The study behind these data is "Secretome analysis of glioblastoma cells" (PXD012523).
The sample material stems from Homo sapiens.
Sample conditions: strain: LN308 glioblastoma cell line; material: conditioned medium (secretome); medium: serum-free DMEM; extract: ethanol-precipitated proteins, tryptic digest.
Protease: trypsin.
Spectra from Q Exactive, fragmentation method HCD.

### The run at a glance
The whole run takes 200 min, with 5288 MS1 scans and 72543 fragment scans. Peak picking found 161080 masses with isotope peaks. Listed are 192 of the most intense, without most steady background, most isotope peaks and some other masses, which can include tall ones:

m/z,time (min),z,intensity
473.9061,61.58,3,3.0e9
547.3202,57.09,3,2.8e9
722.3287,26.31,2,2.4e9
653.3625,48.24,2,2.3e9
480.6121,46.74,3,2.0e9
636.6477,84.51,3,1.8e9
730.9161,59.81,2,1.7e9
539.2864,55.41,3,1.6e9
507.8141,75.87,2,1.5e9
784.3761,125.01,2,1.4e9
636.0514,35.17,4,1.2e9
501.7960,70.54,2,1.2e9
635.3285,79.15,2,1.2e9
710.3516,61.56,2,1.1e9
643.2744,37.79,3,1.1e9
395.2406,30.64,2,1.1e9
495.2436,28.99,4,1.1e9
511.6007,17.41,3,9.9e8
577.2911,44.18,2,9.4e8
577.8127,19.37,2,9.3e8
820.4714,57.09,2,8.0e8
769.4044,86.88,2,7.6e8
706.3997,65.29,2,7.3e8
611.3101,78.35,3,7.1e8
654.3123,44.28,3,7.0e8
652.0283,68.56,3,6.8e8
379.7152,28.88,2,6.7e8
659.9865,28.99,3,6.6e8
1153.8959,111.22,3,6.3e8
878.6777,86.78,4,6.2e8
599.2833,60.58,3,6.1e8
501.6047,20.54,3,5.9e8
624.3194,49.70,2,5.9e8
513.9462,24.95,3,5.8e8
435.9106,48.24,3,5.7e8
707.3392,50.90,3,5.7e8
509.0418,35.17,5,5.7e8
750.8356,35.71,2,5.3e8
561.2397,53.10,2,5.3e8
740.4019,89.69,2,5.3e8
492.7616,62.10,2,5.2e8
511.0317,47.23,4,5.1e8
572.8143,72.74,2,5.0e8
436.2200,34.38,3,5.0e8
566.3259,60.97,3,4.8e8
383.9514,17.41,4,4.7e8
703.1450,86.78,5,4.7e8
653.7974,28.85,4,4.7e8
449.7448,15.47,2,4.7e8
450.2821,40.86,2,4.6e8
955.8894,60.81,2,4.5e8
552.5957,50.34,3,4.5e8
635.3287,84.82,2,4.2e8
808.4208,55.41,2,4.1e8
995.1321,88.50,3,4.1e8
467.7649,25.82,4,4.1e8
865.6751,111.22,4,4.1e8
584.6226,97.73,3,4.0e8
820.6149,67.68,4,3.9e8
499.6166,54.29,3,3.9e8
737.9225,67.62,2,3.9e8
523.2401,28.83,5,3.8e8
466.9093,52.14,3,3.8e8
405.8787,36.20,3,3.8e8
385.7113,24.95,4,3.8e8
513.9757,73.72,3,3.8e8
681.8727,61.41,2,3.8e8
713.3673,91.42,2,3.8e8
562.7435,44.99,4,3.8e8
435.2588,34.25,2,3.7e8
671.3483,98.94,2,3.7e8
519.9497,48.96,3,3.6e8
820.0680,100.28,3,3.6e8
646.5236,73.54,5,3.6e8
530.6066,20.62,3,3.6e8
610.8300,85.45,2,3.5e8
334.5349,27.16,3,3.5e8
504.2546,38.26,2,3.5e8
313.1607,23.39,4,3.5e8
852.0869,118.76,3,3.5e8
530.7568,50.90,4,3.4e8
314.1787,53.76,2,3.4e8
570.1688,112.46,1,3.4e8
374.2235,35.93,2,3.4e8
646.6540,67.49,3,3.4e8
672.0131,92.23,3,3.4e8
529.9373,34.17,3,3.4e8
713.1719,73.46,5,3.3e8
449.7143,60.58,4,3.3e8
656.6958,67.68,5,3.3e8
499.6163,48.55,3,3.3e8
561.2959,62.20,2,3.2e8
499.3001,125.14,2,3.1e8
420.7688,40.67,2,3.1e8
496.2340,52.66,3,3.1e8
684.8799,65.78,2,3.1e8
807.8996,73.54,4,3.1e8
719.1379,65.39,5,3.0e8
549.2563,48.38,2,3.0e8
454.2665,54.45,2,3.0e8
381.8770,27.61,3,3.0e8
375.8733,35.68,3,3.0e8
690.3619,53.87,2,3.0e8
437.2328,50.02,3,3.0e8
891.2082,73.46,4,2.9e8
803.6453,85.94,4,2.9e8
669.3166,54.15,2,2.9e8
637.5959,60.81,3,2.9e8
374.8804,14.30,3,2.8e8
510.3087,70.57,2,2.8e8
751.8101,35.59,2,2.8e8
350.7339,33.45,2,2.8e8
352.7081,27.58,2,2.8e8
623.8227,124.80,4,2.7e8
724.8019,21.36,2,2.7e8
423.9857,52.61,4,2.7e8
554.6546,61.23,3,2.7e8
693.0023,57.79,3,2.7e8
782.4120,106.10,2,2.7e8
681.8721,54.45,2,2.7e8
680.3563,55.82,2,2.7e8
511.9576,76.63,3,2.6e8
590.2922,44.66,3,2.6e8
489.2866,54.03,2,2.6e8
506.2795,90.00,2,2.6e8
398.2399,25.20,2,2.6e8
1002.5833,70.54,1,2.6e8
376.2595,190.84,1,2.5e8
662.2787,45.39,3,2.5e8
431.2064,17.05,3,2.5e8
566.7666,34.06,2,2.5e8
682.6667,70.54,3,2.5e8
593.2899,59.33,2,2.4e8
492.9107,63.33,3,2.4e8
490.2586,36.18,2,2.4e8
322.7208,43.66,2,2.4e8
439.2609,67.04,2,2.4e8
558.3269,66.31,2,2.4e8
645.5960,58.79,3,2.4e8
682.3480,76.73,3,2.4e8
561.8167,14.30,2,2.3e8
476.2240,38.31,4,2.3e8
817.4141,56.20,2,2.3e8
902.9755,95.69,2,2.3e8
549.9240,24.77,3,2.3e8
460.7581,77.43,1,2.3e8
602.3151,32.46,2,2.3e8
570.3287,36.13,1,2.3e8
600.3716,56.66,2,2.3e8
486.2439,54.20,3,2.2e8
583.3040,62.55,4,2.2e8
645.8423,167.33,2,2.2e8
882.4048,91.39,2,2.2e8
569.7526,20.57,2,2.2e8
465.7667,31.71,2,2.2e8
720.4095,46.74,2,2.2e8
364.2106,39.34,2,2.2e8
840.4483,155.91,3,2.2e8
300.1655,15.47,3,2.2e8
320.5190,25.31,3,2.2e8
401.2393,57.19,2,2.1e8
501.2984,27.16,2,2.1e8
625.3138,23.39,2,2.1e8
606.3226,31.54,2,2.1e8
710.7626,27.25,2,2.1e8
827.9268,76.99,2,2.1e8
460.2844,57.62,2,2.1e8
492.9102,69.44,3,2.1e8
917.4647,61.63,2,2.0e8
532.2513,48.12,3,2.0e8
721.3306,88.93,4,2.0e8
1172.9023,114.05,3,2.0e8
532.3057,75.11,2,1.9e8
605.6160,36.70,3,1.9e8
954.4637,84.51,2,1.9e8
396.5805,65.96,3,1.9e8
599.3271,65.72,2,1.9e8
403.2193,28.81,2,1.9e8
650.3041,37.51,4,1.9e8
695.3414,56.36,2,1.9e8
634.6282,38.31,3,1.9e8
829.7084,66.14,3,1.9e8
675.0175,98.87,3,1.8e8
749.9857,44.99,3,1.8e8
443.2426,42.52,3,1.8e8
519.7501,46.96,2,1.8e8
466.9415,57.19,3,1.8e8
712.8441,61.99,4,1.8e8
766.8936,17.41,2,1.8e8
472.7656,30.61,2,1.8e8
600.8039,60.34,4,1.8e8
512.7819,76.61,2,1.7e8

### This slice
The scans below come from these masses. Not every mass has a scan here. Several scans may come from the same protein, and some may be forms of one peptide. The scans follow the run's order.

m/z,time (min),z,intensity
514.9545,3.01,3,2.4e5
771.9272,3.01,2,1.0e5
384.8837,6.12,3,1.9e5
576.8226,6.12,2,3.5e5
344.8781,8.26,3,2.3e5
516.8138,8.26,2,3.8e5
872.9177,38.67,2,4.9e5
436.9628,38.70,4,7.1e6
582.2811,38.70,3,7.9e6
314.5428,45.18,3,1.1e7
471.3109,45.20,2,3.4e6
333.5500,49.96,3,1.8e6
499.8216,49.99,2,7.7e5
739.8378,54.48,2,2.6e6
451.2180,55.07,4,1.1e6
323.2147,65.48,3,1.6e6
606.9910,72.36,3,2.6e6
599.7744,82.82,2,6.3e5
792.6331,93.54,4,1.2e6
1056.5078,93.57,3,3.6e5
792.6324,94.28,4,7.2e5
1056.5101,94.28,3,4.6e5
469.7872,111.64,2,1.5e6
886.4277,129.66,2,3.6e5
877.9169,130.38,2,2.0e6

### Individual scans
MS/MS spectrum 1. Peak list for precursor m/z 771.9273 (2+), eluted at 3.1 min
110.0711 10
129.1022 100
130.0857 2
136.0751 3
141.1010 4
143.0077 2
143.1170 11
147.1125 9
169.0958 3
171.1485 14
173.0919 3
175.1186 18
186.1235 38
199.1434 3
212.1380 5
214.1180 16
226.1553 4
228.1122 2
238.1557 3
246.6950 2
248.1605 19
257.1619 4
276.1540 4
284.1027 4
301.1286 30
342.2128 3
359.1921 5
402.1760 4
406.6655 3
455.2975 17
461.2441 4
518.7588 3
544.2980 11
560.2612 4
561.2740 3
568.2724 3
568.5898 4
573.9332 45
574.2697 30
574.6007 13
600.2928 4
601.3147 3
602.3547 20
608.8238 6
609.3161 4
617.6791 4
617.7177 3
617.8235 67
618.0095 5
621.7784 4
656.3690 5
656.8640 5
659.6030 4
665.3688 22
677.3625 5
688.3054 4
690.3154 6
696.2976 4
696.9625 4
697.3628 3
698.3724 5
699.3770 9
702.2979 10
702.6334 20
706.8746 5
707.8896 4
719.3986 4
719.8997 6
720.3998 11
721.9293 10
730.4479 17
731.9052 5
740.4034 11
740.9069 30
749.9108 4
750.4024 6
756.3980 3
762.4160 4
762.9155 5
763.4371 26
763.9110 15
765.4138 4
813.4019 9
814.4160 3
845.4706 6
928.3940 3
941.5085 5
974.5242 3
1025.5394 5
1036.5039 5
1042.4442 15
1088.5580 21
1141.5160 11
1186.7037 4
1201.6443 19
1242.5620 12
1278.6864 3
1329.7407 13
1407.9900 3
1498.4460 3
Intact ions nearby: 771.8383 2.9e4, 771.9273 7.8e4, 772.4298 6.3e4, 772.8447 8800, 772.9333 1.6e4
Peptide call: NVKLNEDKPKETK (prob. 99%)
Protein: Peptidyl-prolyl cis-trans isomerase FKBP3 (FKBP3, Q00688)
Marked peaks: {"147.1125": "y1", "248.1605": "y2", "602.3547": "y5", "730.4479": "y6", "845.4706": "y7", "974.5242": "y8", "1088.5580": "y9", "1201.6443": "y10", "601.3147": "y10^2", "1329.7407": "y11", "665.3688": "y11^2", "214.1180": "b2", "342.2128": "b3", "455.2975": "b4", "698.3724": "b6", "813.4019": "b7", "941.5085": "b8", "129.1022": "y1-18", "130.0857": "y1-17", "359.1921": "y3-18", "656.3690": "y11-18^2", "656.8640": "y11-17^2", "1278.6864": "b11-17", "186.1235": "a2", "762.9155": "precursor-18^2"}

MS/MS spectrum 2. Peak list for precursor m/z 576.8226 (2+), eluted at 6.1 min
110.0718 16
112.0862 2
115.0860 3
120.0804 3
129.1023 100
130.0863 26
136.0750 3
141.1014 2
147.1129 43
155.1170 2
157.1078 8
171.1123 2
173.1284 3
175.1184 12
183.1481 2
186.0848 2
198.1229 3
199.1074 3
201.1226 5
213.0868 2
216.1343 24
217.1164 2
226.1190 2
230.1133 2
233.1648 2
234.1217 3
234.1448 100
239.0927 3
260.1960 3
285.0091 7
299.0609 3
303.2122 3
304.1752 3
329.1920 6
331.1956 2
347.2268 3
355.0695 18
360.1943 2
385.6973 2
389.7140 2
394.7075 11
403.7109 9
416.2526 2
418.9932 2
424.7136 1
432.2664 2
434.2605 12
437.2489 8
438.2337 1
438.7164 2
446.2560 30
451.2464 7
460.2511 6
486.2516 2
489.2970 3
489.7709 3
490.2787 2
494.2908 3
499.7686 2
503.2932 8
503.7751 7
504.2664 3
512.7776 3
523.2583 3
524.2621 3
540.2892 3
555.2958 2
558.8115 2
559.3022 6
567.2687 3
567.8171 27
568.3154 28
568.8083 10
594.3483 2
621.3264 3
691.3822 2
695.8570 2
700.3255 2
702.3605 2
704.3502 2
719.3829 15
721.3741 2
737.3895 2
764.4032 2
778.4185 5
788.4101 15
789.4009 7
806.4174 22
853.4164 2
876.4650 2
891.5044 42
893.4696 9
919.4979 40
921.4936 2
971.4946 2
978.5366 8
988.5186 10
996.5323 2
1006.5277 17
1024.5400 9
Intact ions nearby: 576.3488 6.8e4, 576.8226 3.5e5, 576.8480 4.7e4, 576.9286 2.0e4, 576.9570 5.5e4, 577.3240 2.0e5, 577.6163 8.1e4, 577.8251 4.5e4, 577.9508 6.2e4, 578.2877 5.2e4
Peptide call: RFKGTESISK (prob. 99%)
Protein: Peptidyl-prolyl cis-trans isomerase FKBP3 (FKBP3, Q00688)
Marked peaks: {"147.1129": "y1", "234.1448": "y2", "347.2268": "y3", "434.2605": "y4", "721.3741": "y7", "996.5323": "y9", "304.1752": "b2", "432.2664": "b3", "489.2970": "b4", "719.3829": "b6", "360.1943": "b6^2", "806.4174": "b7", "403.7109": "b7^2", "919.4979": "b8", "460.2511": "b8^2", "1006.5277": "b9", "503.7751": "b9^2", "129.1023": "y1-18", "130.0863": "y1-17", "216.1343": "y2-18", "217.1164": "y2-17", "416.2526": "y4-18", "704.3502": "y7-17", "978.5366": "y9-18", "489.7709": "y9-18^2", "702.3605": "b6-17", "788.4101": "b7-18", "789.4009": "b7-17", "394.7075": "b7-18^2", "451.2464": "b8-18^2", "988.5186": "b9-18", "778.4185": "a7", "891.5044": "a8", "567.8171": "precursor-18^2", "568.3154": "precursor-17^2", "173.1284": "int. SI-28", "201.1226": "int. SI", "112.0862": "imm(R-17)", "120.0804": "imm(F)"}

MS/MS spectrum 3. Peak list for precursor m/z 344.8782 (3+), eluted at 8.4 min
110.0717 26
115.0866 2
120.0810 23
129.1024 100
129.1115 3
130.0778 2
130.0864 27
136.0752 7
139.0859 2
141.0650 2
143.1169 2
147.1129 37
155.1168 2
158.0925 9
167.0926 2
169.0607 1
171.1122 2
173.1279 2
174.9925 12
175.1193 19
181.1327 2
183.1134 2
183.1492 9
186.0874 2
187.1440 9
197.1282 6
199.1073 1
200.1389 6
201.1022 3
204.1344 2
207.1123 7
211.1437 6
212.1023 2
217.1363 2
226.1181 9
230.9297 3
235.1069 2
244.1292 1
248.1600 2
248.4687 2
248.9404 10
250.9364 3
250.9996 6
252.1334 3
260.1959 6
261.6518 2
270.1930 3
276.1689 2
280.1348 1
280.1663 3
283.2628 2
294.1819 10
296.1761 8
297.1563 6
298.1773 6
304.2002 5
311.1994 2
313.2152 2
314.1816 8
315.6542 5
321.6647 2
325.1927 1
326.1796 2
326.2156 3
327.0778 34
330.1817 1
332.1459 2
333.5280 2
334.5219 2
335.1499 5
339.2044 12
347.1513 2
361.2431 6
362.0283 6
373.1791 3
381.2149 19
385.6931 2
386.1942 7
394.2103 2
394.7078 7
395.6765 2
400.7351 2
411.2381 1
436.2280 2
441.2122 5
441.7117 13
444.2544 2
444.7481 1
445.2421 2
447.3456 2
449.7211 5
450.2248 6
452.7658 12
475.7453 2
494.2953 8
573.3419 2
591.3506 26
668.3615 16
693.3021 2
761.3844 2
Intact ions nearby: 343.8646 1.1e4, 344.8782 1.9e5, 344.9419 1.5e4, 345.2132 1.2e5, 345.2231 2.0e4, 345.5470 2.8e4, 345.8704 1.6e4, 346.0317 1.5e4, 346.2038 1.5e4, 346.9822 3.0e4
Peptide call: KNAKPLSFK (prob. 99%)
Protein: Peptidyl-prolyl cis-trans isomerase FKBP3 (FKBP3, Q00688)
Marked peaks: {"147.1129": "y1", "294.1819": "y2", "381.2149": "y3", "494.2953": "y4", "591.3506": "y5", "296.1761": "y5^2", "452.7658": "y8^2", "314.1816": "b3", "129.1024": "y1-18", "130.0864": "y1-17", "276.1689": "y2-18", "573.3419": "y5-18", "444.2544": "y8-17^2", "226.1181": "b2-17", "297.1563": "b3-17", "261.6518": "b5-17^2", "339.2044": "precursor-17^3", "280.1663": "int. PLS-18", "298.1773": "int. PLS", "411.2381": "int. NAKP", "445.2421": "int. PLSF", "120.0810": "imm(F)"}

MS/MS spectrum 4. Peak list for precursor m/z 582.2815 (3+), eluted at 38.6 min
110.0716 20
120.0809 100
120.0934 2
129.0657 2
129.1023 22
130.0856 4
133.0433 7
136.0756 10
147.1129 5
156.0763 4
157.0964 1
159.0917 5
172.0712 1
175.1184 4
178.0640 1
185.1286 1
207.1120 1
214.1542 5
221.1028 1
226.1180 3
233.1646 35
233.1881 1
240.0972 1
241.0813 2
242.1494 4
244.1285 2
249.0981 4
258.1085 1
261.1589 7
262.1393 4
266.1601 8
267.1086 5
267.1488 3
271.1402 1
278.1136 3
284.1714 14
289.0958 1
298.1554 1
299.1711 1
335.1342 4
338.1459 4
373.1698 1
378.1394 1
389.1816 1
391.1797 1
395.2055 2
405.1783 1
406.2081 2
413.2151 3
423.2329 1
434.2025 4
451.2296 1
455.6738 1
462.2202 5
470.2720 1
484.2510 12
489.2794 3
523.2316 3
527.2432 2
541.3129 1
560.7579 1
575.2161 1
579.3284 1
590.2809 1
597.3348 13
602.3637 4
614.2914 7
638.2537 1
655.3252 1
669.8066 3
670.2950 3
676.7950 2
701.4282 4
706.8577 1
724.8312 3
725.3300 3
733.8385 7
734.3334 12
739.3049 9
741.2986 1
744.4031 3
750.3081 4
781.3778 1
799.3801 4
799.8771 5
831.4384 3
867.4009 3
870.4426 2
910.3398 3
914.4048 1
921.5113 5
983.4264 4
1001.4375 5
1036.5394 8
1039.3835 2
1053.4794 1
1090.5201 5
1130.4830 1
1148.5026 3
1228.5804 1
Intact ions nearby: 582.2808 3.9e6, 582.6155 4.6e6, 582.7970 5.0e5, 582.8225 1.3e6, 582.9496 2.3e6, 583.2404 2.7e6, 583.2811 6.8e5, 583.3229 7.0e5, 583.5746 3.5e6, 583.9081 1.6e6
Peptide call: FLQEHGSDSFLAEHK (prob. 99%)
Protein: Peptidyl-prolyl cis-trans isomerase FKBP3 (FKBP3, Q00688)
Marked peaks: {"147.1129": "y1", "284.1714": "y2", "413.2151": "y3", "207.1120": "y3^2", "484.2510": "y4", "597.3348": "y5", "299.1711": "y5^2", "744.4031": "y6", "831.4384": "y7", "1090.5201": "y10", "614.2914": "y11^2", "261.1589": "b2", "655.3252": "b5", "799.3801": "b7", "914.4048": "b8", "1001.4375": "b9", "1148.5026": "b10", "799.8771": "b14^2", "129.1023": "y1-18", "130.0856": "y1-17", "266.1601": "y2-18", "267.1488": "y2-17", "395.2055": "y3-18", "579.3284": "y5-18", "669.8066": "y12-18^2", "670.2950": "y12-17^2", "733.8385": "y13-18^2", "734.3334": "y13-17^2", "781.3778": "b7-18", "391.1797": "b7-18^2", "983.4264": "b9-18", "1130.4830": "b10-18", "233.1646": "a2", "185.1286": "int. LA", "214.1542": "int. LQ-28", "240.0972": "int. QE-18", "242.1494": "int. LQ", "249.0981": "int. EH-18", "258.1085": "int. QE", "267.1086": "int. EH", "338.1459": "int. AEH", "451.2296": "int. LAEH", "110.0716": "imm(H)", "120.0809": "imm(F)"}

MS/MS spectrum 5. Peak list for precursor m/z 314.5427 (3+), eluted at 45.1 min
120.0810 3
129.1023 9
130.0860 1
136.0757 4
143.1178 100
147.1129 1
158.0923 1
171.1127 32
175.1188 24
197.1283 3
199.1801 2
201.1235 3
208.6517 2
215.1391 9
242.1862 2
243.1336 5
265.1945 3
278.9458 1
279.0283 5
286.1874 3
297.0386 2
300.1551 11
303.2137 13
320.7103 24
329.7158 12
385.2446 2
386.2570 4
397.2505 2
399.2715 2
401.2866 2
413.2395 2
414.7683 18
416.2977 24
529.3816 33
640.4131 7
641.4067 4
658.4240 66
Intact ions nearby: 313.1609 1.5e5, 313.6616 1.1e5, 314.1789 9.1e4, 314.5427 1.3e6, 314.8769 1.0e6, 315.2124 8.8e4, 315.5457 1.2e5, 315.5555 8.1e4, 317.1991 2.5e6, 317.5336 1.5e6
Peptide call: IGIEIIKR (prob. 99%)
Protein: 60 kDa heat shock protein, mitochondrial (HSPD1, P10809)
Marked peaks: {"175.1188": "y1", "303.2137": "y2", "416.2977": "y3", "208.6517": "y3^2", "529.3816": "y4", "265.1945": "y4^2", "658.4240": "y5", "329.7158": "y5^2", "386.2570": "y6^2", "414.7683": "y7^2", "171.1127": "b2", "413.2395": "b4", "158.0923": "y1-17", "286.1874": "y2-17", "399.2715": "y3-17", "640.4131": "y5-18", "320.7103": "y5-18^2", "143.1178": "a2", "385.2446": "a4", "215.1391": "int. IE-28", "242.1862": "int. IK", "243.1336": "int. IE", "300.1551": "int. GIE"}

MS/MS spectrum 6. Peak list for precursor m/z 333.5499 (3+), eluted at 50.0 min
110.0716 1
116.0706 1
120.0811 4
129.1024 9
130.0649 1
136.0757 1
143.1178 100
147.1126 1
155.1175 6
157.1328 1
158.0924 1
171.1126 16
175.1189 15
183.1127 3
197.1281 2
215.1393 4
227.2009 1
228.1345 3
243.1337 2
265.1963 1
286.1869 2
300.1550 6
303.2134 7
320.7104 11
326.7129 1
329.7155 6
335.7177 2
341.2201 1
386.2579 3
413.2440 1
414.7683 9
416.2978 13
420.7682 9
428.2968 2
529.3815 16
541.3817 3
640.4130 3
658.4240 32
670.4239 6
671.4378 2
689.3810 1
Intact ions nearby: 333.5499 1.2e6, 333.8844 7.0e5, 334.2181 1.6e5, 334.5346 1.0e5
Relative to scan 5, the neutral mass is about 57.02 Da heavier. The peaks in common include that scan's y2, y3, y4, y4^2, y5, y5^2, y6^2 and y7^2. Moved by the same mass: scan 5's b2 to 228.1345.
Peptide call: (cam)-IGIEIIKR (prob. 85%)
Protein: 60 kDa heat shock protein, mitochondrial (HSPD1, P10809)
Marked peaks: {"175.1189": "y1", "303.2134": "y2", "416.2978": "y3", "529.3815": "y4", "265.1963": "y4^2", "658.4240": "y5", "329.7155": "y5^2", "386.2579": "y6^2", "414.7683": "y7^2", "171.1126": "b1", "228.1345": "b2", "341.2201": "b3", "158.0924": "y1-17", "286.1869": "y2-17", "640.4130": "y5-18", "320.7104": "y5-18^2", "143.1178": "a1", "215.1393": "int. IE-28", "243.1337": "int. IE", "300.1550": "int. GIE"}

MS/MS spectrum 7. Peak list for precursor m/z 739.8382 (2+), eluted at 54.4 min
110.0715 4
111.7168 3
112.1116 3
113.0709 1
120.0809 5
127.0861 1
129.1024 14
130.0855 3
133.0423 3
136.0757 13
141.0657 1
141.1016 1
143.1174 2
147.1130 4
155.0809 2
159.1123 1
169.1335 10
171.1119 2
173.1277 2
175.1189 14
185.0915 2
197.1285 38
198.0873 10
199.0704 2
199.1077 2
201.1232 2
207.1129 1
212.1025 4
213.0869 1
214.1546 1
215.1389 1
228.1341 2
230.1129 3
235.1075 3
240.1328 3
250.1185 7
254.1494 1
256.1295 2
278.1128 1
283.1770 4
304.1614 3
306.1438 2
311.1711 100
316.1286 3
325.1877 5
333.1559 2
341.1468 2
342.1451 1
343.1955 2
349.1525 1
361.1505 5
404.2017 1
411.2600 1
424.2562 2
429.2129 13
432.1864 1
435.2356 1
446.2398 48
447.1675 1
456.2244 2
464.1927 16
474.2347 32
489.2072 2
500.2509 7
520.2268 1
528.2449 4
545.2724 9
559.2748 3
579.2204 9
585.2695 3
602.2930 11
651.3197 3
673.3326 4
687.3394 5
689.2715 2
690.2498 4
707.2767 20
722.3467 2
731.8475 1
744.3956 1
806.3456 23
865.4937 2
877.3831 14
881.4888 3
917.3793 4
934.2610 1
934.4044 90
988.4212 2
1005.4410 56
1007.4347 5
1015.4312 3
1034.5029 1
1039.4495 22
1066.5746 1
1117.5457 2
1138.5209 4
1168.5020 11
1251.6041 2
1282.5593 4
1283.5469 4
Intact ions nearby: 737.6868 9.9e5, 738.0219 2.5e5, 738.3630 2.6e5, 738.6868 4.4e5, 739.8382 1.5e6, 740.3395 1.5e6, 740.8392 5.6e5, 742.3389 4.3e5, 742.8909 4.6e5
Peptide call: (+26)-LGNYAGAVQDC(cam)ER (prob. 85%)
Protein: Small glutamine-rich tetratricopeptide repeat-containing protein alpha (SGTA, O43765)
Marked peaks: {"175.1189": "y1", "304.1614": "y2", "464.1927": "y3", "579.2204": "y4", "707.2767": "y5", "806.3456": "y6", "877.3831": "y7", "934.4044": "y8", "1005.4410": "y9", "1168.5020": "y10", "1282.5593": "y11", "197.1285": "b2", "311.1711": "b3", "474.2347": "b4", "545.2724": "b5", "602.2930": "b6", "673.3326": "b7", "447.1675": "y3-17", "689.2715": "y5-18", "690.2498": "y5-17", "917.3793": "y8-17", "988.4212": "y9-17", "456.2244": "b4-18", "528.2449": "b5-17", "585.2695": "b6-17", "112.1116": "a1", "169.1335": "a2", "283.1770": "a3", "446.2398": "a4", "143.1174": "int. AV-28", "171.1119": "int. AV", "207.1129": "int. YA-28", "228.1341": "int. VQ", "235.1075": "int. YA", "250.1185": "int. NY-28", "278.1128": "int. NY", "349.1525": "int. NYA", "133.0423": "imm(C(cam))", "136.0757": "imm(Y)"}

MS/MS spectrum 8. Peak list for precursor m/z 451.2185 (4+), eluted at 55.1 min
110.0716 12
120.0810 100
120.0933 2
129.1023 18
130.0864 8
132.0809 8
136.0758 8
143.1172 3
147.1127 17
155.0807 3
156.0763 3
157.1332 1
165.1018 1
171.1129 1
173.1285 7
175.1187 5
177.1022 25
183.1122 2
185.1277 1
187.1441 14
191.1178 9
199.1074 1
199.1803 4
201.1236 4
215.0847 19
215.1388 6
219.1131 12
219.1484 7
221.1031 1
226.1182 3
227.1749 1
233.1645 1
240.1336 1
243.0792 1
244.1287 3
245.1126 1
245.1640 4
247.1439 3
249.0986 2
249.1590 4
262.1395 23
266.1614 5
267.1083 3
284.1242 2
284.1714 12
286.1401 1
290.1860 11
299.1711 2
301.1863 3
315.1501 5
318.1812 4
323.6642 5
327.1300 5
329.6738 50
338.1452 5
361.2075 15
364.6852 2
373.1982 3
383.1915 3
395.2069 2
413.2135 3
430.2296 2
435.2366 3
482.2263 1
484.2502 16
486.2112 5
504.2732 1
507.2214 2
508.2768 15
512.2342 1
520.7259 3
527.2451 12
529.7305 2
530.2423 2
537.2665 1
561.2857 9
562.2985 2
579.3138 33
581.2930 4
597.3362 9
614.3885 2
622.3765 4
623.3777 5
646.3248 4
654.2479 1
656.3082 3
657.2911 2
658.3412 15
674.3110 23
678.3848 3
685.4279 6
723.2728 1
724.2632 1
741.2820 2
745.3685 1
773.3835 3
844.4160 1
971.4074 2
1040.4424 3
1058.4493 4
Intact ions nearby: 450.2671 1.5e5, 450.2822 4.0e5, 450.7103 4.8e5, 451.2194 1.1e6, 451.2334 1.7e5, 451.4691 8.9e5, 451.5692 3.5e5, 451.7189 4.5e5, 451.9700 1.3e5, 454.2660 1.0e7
Compared with scan 4, the neutral mass is about 57.02 Da heavier. Recurring here: scan 4's y1, y2, y3, y4, y5 and y5^2. Shifted by that mass: that scan's b2 to 318.1812, b9 to 1058.4493.
Peptide call: (cam)-FLQEHGSDSFLAEHK (prob. 65%)
Protein: Peptidyl-prolyl cis-trans isomerase FKBP3 (FKBP3, Q00688), if the peptide is right
Marked peaks: {"147.1127": "y1", "284.1714": "y2", "413.2135": "y3", "484.2502": "y4", "597.3362": "y5", "299.1711": "y5^2", "318.1812": "b2", "486.2112": "b8^2", "1058.4493": "b9", "529.7305": "b9^2", "129.1023": "y1-18", "130.0864": "y1-17", "266.1614": "y2-18", "395.2069": "y3-18", "1040.4424": "b9-18", "520.7259": "b9-18^2", "177.1022": "a1", "290.1860": "a2", "338.1452": "int. AEH", "110.0716": "imm(H)", "120.0810": "imm(F)"}

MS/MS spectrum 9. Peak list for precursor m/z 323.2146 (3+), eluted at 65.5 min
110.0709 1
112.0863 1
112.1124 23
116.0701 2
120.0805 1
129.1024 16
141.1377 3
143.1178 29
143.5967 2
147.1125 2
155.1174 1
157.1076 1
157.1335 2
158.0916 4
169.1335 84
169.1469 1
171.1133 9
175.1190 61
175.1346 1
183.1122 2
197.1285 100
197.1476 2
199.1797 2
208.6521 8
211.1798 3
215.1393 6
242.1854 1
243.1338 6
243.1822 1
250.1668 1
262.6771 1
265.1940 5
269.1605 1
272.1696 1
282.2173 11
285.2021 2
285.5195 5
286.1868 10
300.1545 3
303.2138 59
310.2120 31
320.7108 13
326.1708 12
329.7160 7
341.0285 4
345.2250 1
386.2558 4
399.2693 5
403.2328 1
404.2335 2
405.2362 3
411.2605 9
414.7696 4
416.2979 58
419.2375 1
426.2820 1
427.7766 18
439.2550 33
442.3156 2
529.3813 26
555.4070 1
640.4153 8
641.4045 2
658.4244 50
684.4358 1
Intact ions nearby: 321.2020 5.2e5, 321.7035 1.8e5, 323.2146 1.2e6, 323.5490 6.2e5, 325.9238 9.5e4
Relative to scan 5, this peptide measures about 26.02 Da heavier. The peaks in common include scan 5's y3, y3^2, y4, y4^2, y5, y5^2, y6^2 and y7^2. Shifted by that mass: that scan's b2 to 197.1285, b4 to 439.2550.
Peptide call: (+26)-IGIEIIKR (prob. 90%)
Protein: 60 kDa heat shock protein, mitochondrial (HSPD1, P10809)
Marked peaks: {"175.1190": "y1", "303.2138": "y2", "416.2979": "y3", "208.6521": "y3^2", "529.3813": "y4", "265.1940": "y4^2", "658.4244": "y5", "329.7160": "y5^2", "386.2558": "y6^2", "414.7696": "y7^2", "197.1285": "b2", "310.2120": "b3", "439.2550": "b4", "157.1076": "y1-18", "158.0916": "y1-17", "285.2021": "y2-18", "286.1868": "y2-17", "143.5967": "y2-17^2", "399.2693": "y3-17", "640.4153": "y5-18", "641.4045": "y5-17", "320.7108": "y5-18^2", "112.1124": "a1", "169.1335": "a2", "282.2173": "a3", "411.2605": "a4", "143.1178": "int. GI-28", "171.1133": "int. GI", "215.1393": "int. IE-28", "242.1854": "int. IK", "243.1338": "int. IE", "300.1545": "int. GIE", "112.0863": "imm(R-17)"}

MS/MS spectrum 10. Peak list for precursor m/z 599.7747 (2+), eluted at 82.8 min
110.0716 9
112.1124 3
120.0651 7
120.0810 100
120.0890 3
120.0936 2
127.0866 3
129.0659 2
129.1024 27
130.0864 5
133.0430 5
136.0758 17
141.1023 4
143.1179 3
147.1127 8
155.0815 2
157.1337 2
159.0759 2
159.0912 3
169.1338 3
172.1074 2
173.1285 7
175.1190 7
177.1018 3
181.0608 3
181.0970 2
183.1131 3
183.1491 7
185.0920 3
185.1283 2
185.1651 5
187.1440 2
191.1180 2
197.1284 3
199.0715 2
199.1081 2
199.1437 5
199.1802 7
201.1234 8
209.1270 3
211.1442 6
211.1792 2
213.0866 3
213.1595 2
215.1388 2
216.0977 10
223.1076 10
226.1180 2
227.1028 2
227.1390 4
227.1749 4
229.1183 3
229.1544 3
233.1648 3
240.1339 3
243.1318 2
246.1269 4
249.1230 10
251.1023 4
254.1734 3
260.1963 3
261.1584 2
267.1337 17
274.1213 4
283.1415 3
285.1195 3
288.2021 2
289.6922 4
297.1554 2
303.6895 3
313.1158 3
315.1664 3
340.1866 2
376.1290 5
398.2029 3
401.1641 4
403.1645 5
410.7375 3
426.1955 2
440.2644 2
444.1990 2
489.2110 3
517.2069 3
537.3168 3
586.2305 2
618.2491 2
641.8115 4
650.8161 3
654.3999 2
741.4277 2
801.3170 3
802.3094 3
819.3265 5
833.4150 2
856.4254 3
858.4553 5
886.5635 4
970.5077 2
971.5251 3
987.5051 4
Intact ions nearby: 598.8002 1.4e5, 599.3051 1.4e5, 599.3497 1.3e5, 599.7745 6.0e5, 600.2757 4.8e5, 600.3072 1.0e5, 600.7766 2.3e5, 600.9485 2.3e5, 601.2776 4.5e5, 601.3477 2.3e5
Peptide call: SQC(cam)LENSLFT (prob. 99%)
Protein: Beta-glucuronidase (GUSB, P08236)
Marked peaks: {"120.0651": "y1", "267.1337": "y2", "216.0977": "b2", "376.1290": "b3", "489.2110": "b4", "618.2491": "b5", "819.3265": "b7", "249.1230": "y2-18", "199.0715": "b2-17", "801.3170": "b7-18", "802.3094": "b7-17", "297.1554": "int. NSL-18", "315.1664": "int. NSL", "403.1645": "int. C(cam)LE", "517.2069": "int. C(cam)LEN", "120.0810": "imm(F)", "133.0430": "imm(C(cam))"}

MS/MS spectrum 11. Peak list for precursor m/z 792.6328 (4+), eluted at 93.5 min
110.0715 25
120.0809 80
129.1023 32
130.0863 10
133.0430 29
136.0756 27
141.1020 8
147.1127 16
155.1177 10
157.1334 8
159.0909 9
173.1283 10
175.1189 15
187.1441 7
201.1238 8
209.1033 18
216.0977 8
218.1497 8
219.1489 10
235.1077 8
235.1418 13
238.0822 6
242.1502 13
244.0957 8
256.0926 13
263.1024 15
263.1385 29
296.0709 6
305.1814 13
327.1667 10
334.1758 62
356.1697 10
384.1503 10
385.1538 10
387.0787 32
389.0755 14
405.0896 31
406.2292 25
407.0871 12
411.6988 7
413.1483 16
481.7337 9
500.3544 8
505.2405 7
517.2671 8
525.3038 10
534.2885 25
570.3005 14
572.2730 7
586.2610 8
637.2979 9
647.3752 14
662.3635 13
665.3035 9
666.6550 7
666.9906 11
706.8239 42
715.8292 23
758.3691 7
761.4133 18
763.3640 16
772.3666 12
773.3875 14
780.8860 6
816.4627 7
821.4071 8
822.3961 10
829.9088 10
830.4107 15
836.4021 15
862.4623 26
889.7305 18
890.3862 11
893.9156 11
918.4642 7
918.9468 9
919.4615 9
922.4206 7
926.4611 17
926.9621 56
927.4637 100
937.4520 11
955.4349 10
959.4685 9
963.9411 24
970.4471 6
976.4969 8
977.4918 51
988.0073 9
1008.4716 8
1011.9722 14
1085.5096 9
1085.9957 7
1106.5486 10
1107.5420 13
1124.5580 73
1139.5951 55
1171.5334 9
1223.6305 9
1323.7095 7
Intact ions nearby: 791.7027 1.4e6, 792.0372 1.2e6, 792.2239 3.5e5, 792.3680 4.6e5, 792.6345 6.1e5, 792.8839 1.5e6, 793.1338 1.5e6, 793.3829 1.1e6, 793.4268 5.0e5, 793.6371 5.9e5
Peptide call: (+26)-KGDVVHC(cam)WYTGTLQDGTVFDTNIQTSAK (prob. 85%)
Protein: Peptidyl-prolyl cis-trans isomerase FKBP3 (FKBP3, Q00688)
Marked peaks: {"147.1127": "y1", "218.1497": "y2", "305.1814": "y3", "406.2292": "y4", "534.2885": "y5", "647.3752": "y6", "761.4133": "y7", "862.4623": "y8", "977.4918": "y9", "1124.5580": "y10", "1223.6305": "y11", "155.1177": "b1", "327.1667": "b3", "525.3038": "b5", "662.3635": "b6", "822.3961": "b7", "411.6988": "b7^2", "1008.4716": "b8", "1171.5334": "b9", "665.3035": "b11^2", "715.8292": "b12^2", "772.3666": "b13^2", "836.4021": "b14^2", "893.9156": "b15^2", "922.4206": "b16^2", "129.1023": "y1-18", "130.0863": "y1-17", "201.1238": "y2-17", "517.2671": "y5-17", "959.4685": "y9-18", "1106.5486": "y10-18", "1107.5420": "y10-17", "706.8239": "b12-18^2", "763.3640": "b13-18^2", "963.9411": "b17-18^2", "216.0977": "int. TN", "235.1077": "int. FD-28", "242.1502": "int. LQ", "263.1024": "int. FD", "110.0715": "imm(H)", "120.0809": "imm(F)", "133.0430": "imm(C(cam))", "136.0756": "imm(Y)", "159.0909": "imm(W)"}

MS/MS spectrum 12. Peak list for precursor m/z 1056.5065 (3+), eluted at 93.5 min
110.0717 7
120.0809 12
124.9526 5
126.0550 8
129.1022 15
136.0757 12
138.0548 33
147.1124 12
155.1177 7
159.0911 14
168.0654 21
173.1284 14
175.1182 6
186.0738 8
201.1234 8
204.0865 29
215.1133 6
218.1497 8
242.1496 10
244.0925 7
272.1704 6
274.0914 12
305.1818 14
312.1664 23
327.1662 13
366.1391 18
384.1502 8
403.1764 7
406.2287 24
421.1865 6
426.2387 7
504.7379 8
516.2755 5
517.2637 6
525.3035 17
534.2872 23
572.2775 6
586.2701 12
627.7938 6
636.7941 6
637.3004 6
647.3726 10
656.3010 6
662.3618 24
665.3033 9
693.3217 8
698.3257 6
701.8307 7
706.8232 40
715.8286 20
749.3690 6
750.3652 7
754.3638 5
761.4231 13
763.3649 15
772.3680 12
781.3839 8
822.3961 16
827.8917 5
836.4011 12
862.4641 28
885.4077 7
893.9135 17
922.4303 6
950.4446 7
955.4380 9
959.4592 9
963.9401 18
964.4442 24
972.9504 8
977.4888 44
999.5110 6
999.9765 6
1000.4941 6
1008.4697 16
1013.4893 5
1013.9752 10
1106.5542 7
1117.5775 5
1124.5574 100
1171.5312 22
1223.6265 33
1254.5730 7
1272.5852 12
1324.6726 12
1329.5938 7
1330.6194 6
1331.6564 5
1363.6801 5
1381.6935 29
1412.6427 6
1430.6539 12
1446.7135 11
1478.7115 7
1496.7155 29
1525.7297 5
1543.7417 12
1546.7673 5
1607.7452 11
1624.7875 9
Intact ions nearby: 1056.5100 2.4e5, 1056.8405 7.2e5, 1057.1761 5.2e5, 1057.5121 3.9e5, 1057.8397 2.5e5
The same neutral mass as scan 11, in a different charge state and at about the same time. Recurring here: that scan's y3, y4, y5, y6, y8, y9, y10 and y11.
Peptide call: (+26)-KGDVVHC(cam)WYTGTLQDGTVFDTNIQTSAK (prob. 90%)
Protein: Peptidyl-prolyl cis-trans isomerase FKBP3 (FKBP3, Q00688)
Marked peaks: {"147.1124": "y1", "218.1497": "y2", "305.1818": "y3", "406.2287": "y4", "534.2872": "y5", "647.3726": "y6", "862.4641": "y8", "977.4888": "y9", "1124.5574": "y10", "1223.6265": "y11", "1324.6726": "y12", "1381.6935": "y13", "1496.7155": "y14", "1624.7875": "y15", "155.1177": "b1", "327.1662": "b3", "426.2387": "b4", "525.3035": "b5", "662.3618": "b6", "822.3961": "b7", "1008.4697": "b8", "504.7379": "b8^2", "1171.5312": "b9", "586.2701": "b9^2", "1272.5852": "b10", "636.7941": "b10^2", "1329.5938": "b11", "665.3033": "b11^2", "1430.6539": "b12", "715.8286": "b12^2", "1543.7417": "b13", "772.3680": "b13^2", "836.4011": "b14^2", "893.9135": "b15^2", "922.4303": "b16^2", "972.9504": "b17^2", "129.1022": "y1-18", "201.1234": "y2-17", "516.2755": "y5-18", "517.2637": "y5-17", "1106.5542": "y10-18", "1363.6801": "y13-18", "1607.7452": "y15-17", "1254.5730": "b10-18", "627.7938": "b10-18^2", "656.3010": "b11-18^2", "1412.6427": "b12-18", "706.8232": "b12-18^2", "1525.7297": "b13-18", "763.3649": "b13-18^2", "827.8917": "b14-17^2", "885.4077": "b15-17^2", "963.9401": "b17-18^2", "964.4442": "b17-17^2", "1013.9752": "b18-17^2", "242.1496": "int. LQ", "244.0925": "int. QD", "110.0717": "imm(H)", "120.0809": "imm(F)", "136.0757": "imm(Y)", "159.0911": "imm(W)", "637.3004": "b10^2 13C"}

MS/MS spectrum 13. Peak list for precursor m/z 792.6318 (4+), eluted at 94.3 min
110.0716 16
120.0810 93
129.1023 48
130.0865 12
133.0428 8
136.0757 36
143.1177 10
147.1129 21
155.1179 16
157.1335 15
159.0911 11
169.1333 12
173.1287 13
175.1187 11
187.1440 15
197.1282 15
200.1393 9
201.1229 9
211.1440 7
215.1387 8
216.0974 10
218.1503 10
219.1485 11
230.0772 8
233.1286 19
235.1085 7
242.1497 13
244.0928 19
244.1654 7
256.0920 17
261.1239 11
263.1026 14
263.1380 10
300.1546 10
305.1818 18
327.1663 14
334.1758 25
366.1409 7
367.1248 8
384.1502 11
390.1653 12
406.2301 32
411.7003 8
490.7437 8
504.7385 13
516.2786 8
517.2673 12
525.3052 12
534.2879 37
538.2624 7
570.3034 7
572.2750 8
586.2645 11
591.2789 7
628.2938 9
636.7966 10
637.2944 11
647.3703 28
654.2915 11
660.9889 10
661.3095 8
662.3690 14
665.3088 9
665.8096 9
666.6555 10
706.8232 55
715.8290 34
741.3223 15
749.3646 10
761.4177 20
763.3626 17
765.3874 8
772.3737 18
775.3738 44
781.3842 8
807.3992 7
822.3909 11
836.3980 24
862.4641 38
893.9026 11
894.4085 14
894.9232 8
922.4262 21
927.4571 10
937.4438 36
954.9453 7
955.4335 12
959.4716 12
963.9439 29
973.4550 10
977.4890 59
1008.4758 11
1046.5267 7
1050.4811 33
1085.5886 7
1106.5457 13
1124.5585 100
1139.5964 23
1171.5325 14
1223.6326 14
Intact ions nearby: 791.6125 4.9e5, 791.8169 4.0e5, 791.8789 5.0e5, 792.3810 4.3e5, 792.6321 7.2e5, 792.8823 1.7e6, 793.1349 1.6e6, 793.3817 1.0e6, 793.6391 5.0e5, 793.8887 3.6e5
Same neutral mass as scan 12, in a different charge state. Recurring here: scan 12's y3, y4, y5, y6, y8, y9, y10 and y11.
Peptide call: (+26)-KGDVVHC(cam)WYTGTLQDGTVFDTNIQTSAK (prob. 90%)
Protein: Peptidyl-prolyl cis-trans isomerase FKBP3 (FKBP3, Q00688)
Marked peaks: {"147.1129": "y1", "218.1503": "y2", "305.1818": "y3", "406.2301": "y4", "534.2879": "y5", "647.3703": "y6", "761.4177": "y7", "862.4641": "y8", "977.4890": "y9", "1124.5585": "y10", "1223.6326": "y11", "155.1179": "b1", "327.1663": "b3", "525.3052": "b5", "662.3690": "b6", "822.3909": "b7", "411.7003": "b7^2", "1008.4758": "b8", "504.7385": "b8^2", "1171.5325": "b9", "586.2645": "b9^2", "636.7966": "b10^2", "665.3088": "b11^2", "715.8290": "b12^2", "772.3737": "b13^2", "836.3980": "b14^2", "922.4262": "b16^2", "129.1023": "y1-18", "130.0865": "y1-17", "200.1393": "y2-18", "201.1229": "y2-17", "516.2786": "y5-18", "517.2673": "y5-17", "959.4716": "y9-18", "1106.5457": "y10-18", "706.8232": "b12-18^2", "763.3626": "b13-18^2", "963.9439": "b17-18^2", "187.1440": "int. TL-28", "197.1282": "int. TL-18", "215.1387": "int. TL", "216.0974": "int. TN", "235.1085": "int. FD-28", "242.1497": "int. LQ", "244.0928": "int. QD", "263.1026": "int. FD", "110.0716": "imm(H)", "120.0810": "imm(F)", "133.0428": "imm(C(cam))", "136.0757": "imm(Y)", "159.0911": "imm(W)", "637.2944": "b10^2 13C", "665.8096": "b11^2 13C"}

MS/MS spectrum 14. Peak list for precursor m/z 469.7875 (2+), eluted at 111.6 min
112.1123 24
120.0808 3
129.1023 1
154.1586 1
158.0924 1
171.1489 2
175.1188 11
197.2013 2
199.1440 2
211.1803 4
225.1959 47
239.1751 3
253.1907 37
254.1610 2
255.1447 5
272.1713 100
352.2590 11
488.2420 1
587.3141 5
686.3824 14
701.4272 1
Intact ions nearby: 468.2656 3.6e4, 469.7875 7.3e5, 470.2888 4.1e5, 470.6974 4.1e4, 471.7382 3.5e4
Peptide call: (+26)-LLVVTDPR (prob. 90%)
Protein: Small ribosomal subunit protein uS2 (RPSA, P08865) (or a close relative)
Marked peaks: {"175.1188": "y1", "272.1713": "y2", "488.2420": "y4", "587.3141": "y5", "686.3824": "y6", "253.1907": "b2", "352.2590": "b3", "158.0924": "y1-17", "254.1610": "y2-18", "255.1447": "y2-17", "112.1123": "a1", "225.1959": "a2", "171.1489": "int. VV-28", "199.1440": "int. VV"}

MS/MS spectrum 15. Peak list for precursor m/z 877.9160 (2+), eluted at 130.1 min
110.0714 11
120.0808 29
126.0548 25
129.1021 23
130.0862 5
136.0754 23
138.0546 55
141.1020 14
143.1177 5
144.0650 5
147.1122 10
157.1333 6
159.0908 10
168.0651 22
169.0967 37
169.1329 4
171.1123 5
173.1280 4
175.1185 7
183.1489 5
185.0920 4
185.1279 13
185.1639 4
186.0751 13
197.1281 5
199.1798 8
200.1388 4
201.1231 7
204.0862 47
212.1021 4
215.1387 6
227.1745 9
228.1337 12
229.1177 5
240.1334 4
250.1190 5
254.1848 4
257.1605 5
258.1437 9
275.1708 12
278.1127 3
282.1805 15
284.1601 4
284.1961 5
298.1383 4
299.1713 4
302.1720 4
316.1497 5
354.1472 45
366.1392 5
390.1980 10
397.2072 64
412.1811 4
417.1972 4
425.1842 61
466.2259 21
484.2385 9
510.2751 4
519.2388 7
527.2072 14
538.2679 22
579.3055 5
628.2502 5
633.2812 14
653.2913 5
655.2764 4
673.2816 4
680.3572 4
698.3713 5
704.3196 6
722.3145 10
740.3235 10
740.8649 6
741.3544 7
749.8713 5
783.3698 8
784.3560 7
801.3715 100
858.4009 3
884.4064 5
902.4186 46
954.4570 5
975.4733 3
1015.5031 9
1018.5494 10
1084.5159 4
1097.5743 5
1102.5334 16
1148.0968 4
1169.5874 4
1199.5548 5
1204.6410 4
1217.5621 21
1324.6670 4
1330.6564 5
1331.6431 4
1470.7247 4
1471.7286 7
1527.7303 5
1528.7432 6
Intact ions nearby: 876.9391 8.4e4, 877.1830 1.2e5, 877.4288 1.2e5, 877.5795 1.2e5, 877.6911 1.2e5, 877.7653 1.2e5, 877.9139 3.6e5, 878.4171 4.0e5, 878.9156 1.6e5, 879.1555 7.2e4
Peptide call: C(pyrocam)IPALDSLTPANEDQK (prob. 75%)
Protein: 60 kDa heat shock protein, mitochondrial (HSPD1, P10809), if the peptide is right
Marked peaks: {"147.1122": "y1", "275.1708": "y2", "390.1980": "y3", "519.2388": "y4", "633.2812": "y5", "704.3196": "y6", "801.3715": "y7", "902.4186": "y8", "1015.5031": "y9", "1102.5334": "y10", "1217.5621": "y11", "1330.6564": "y12", "749.8713": "y14^2", "354.1472": "b3", "425.1842": "b4", "538.2679": "b5", "653.2913": "b6", "740.3235": "b7", "954.4570": "b9", "129.1021": "y1-18", "130.0862": "y1-17", "257.1605": "y2-18", "258.1437": "y2-17", "884.4064": "y8-18", "1084.5159": "y10-18", "1199.5548": "y11-18", "740.8649": "y14-18^2", "741.3544": "y14-17^2", "722.3145": "b7-18", "510.2751": "a5", "141.1020": "int. PA-28", "157.1333": "int. AL-28", "169.0967": "int. PA", "173.1280": "int. SL-28", "185.1279": "int. AL", "197.1281": "int. LT-18", "201.1231": "int. SL", "215.1387": "int. LT", "229.1177": "int. LD", "282.1805": "int. IPA", "284.1601": "int. SLT-18", "298.1383": "int. LDS-18", "302.1720": "int. SLT", "316.1497": "int. LDS", "397.2072": "int. PALD", "412.1811": "int. PANE", "417.1972": "int. DSLT", "484.2385": "int. PALDS", "527.2072": "int. PANED"}

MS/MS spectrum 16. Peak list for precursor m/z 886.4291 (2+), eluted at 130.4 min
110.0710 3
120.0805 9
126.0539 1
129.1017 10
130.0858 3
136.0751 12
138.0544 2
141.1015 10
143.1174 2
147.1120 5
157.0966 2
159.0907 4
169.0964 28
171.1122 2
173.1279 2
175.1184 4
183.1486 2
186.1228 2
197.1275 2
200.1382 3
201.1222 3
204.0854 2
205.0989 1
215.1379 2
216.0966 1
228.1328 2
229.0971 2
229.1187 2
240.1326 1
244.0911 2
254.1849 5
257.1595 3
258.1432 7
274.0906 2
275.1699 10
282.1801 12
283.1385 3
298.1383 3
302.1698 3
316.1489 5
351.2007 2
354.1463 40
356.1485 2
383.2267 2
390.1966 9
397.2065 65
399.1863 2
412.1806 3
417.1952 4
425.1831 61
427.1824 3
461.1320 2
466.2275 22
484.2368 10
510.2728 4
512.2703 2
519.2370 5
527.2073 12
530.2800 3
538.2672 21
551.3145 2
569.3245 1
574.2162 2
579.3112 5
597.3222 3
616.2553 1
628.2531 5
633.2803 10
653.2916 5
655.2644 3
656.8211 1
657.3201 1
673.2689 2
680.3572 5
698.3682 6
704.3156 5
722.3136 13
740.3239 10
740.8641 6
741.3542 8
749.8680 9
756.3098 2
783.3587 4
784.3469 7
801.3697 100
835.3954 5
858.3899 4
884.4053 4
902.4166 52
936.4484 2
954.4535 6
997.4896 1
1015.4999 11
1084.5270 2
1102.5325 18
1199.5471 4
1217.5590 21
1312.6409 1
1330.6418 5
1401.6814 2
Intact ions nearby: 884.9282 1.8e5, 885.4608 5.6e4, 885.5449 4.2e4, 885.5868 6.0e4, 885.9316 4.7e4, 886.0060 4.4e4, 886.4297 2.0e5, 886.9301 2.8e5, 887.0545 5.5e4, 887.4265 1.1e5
Peptide call: C(cam)IPALDSLTPANEDQK (prob. 99%)
Protein: 60 kDa heat shock protein, mitochondrial (HSPD1, P10809)
Marked peaks: {"147.1120": "y1", "275.1699": "y2", "390.1966": "y3", "519.2370": "y4", "633.2803": "y5", "704.3156": "y6", "801.3697": "y7", "902.4166": "y8", "1015.4999": "y9", "1102.5325": "y10", "1217.5590": "y11", "1330.6418": "y12", "1401.6814": "y13", "749.8680": "y14^2", "129.1017": "y1-18", "130.0858": "y1-17", "257.1595": "y2-18", "258.1432": "y2-17", "616.2553": "y5-17", "783.3587": "y7-18", "784.3469": "y7-17", "884.4053": "y8-18", "997.4896": "y9-18", "1084.5270": "y10-18", "1199.5471": "y11-18", "1312.6409": "y12-18", "656.8211": "y12-18^2", "740.8641": "y14-18^2", "741.3542": "y14-17^2", "282.1801": "int. IPA", "283.1385": "int. PAN", "298.1383": "int. LDS-18", "302.1698": "int. SLT", "316.1489": "int. LDS", "383.2267": "int. LTPA", "397.2065": "int. PALD", "412.1806": "int. PANE", "417.1952": "int. DSLT", "484.2368": "int. PALDS", "527.2073": "int. PANED", "597.3222": "int. PALDSL", "655.2644": "int. PANEDQ", "657.3201": "y12-18^2 13C"}

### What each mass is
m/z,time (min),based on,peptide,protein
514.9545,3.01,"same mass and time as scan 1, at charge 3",NVKLNEDKPKETK,FKBP3
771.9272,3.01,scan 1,NVKLNEDKPKETK,FKBP3
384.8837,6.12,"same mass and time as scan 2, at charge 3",RFKGTESISK,FKBP3
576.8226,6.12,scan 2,RFKGTESISK,FKBP3
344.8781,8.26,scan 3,KNAKPLSFK,FKBP3
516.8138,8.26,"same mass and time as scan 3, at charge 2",KNAKPLSFK,FKBP3
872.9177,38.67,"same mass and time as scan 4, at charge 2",FLQEHGSDSFLAEHK,FKBP3
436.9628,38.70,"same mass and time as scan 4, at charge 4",FLQEHGSDSFLAEHK,FKBP3
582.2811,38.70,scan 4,FLQEHGSDSFLAEHK,FKBP3
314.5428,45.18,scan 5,IGIEIIKR,HSPD1
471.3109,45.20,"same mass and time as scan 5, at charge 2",IGIEIIKR,HSPD1
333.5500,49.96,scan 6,(cam)-IGIEIIKR,HSPD1
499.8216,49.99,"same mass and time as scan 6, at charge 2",(cam)-IGIEIIKR,HSPD1
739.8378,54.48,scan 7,(+26)-LGNYAGAVQDC(cam)ER,SGTA
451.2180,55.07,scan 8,(cam)-FLQEHGSDSFLAEHK (uncertain),"FKBP3, if the peptide is right"
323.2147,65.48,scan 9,(+26)-IGIEIIKR,HSPD1
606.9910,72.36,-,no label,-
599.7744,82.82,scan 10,SQC(cam)LENSLFT,GUSB
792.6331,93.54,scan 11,(+26)-KGDVVHC(cam)WYTGTLQDGTVFDTNIQTSAK,FKBP3
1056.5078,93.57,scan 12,(+26)-KGDVVHC(cam)WYTGTLQDGTVFDTNIQTSAK,FKBP3
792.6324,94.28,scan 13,(+26)-KGDVVHC(cam)WYTGTLQDGTVFDTNIQTSAK,FKBP3
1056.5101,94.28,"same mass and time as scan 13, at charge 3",(+26)-KGDVVHC(cam)WYTGTLQDGTVFDTNIQTSAK,FKBP3
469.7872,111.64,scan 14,(+26)-LLVVTDPR,RPSA (or a close relative)
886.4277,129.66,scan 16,C(cam)IPALDSLTPANEDQK,HSPD1
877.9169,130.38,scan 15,C(pyrocam)IPALDSLTPANEDQK (uncertain),"HSPD1, if the peptide is right"

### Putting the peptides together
- Scans 1, 2, 3, 4, 11, 12 and 13: 5 peptides of Peptidyl-prolyl cis-trans isomerase FKBP3 (FKBP3, Q00688). These scans cover residues 28-42, 71-80, 87-99, 127-154 and 157-165 of its 224 residues. Scan 8 may belong here too.
- Scans 5, 6, 9 and 16: 2 peptides of 60 kDa heat shock protein, mitochondrial (HSPD1, P10809). These scans cover residues 447-470 of its 573 residues. Scan 15 may belong here too.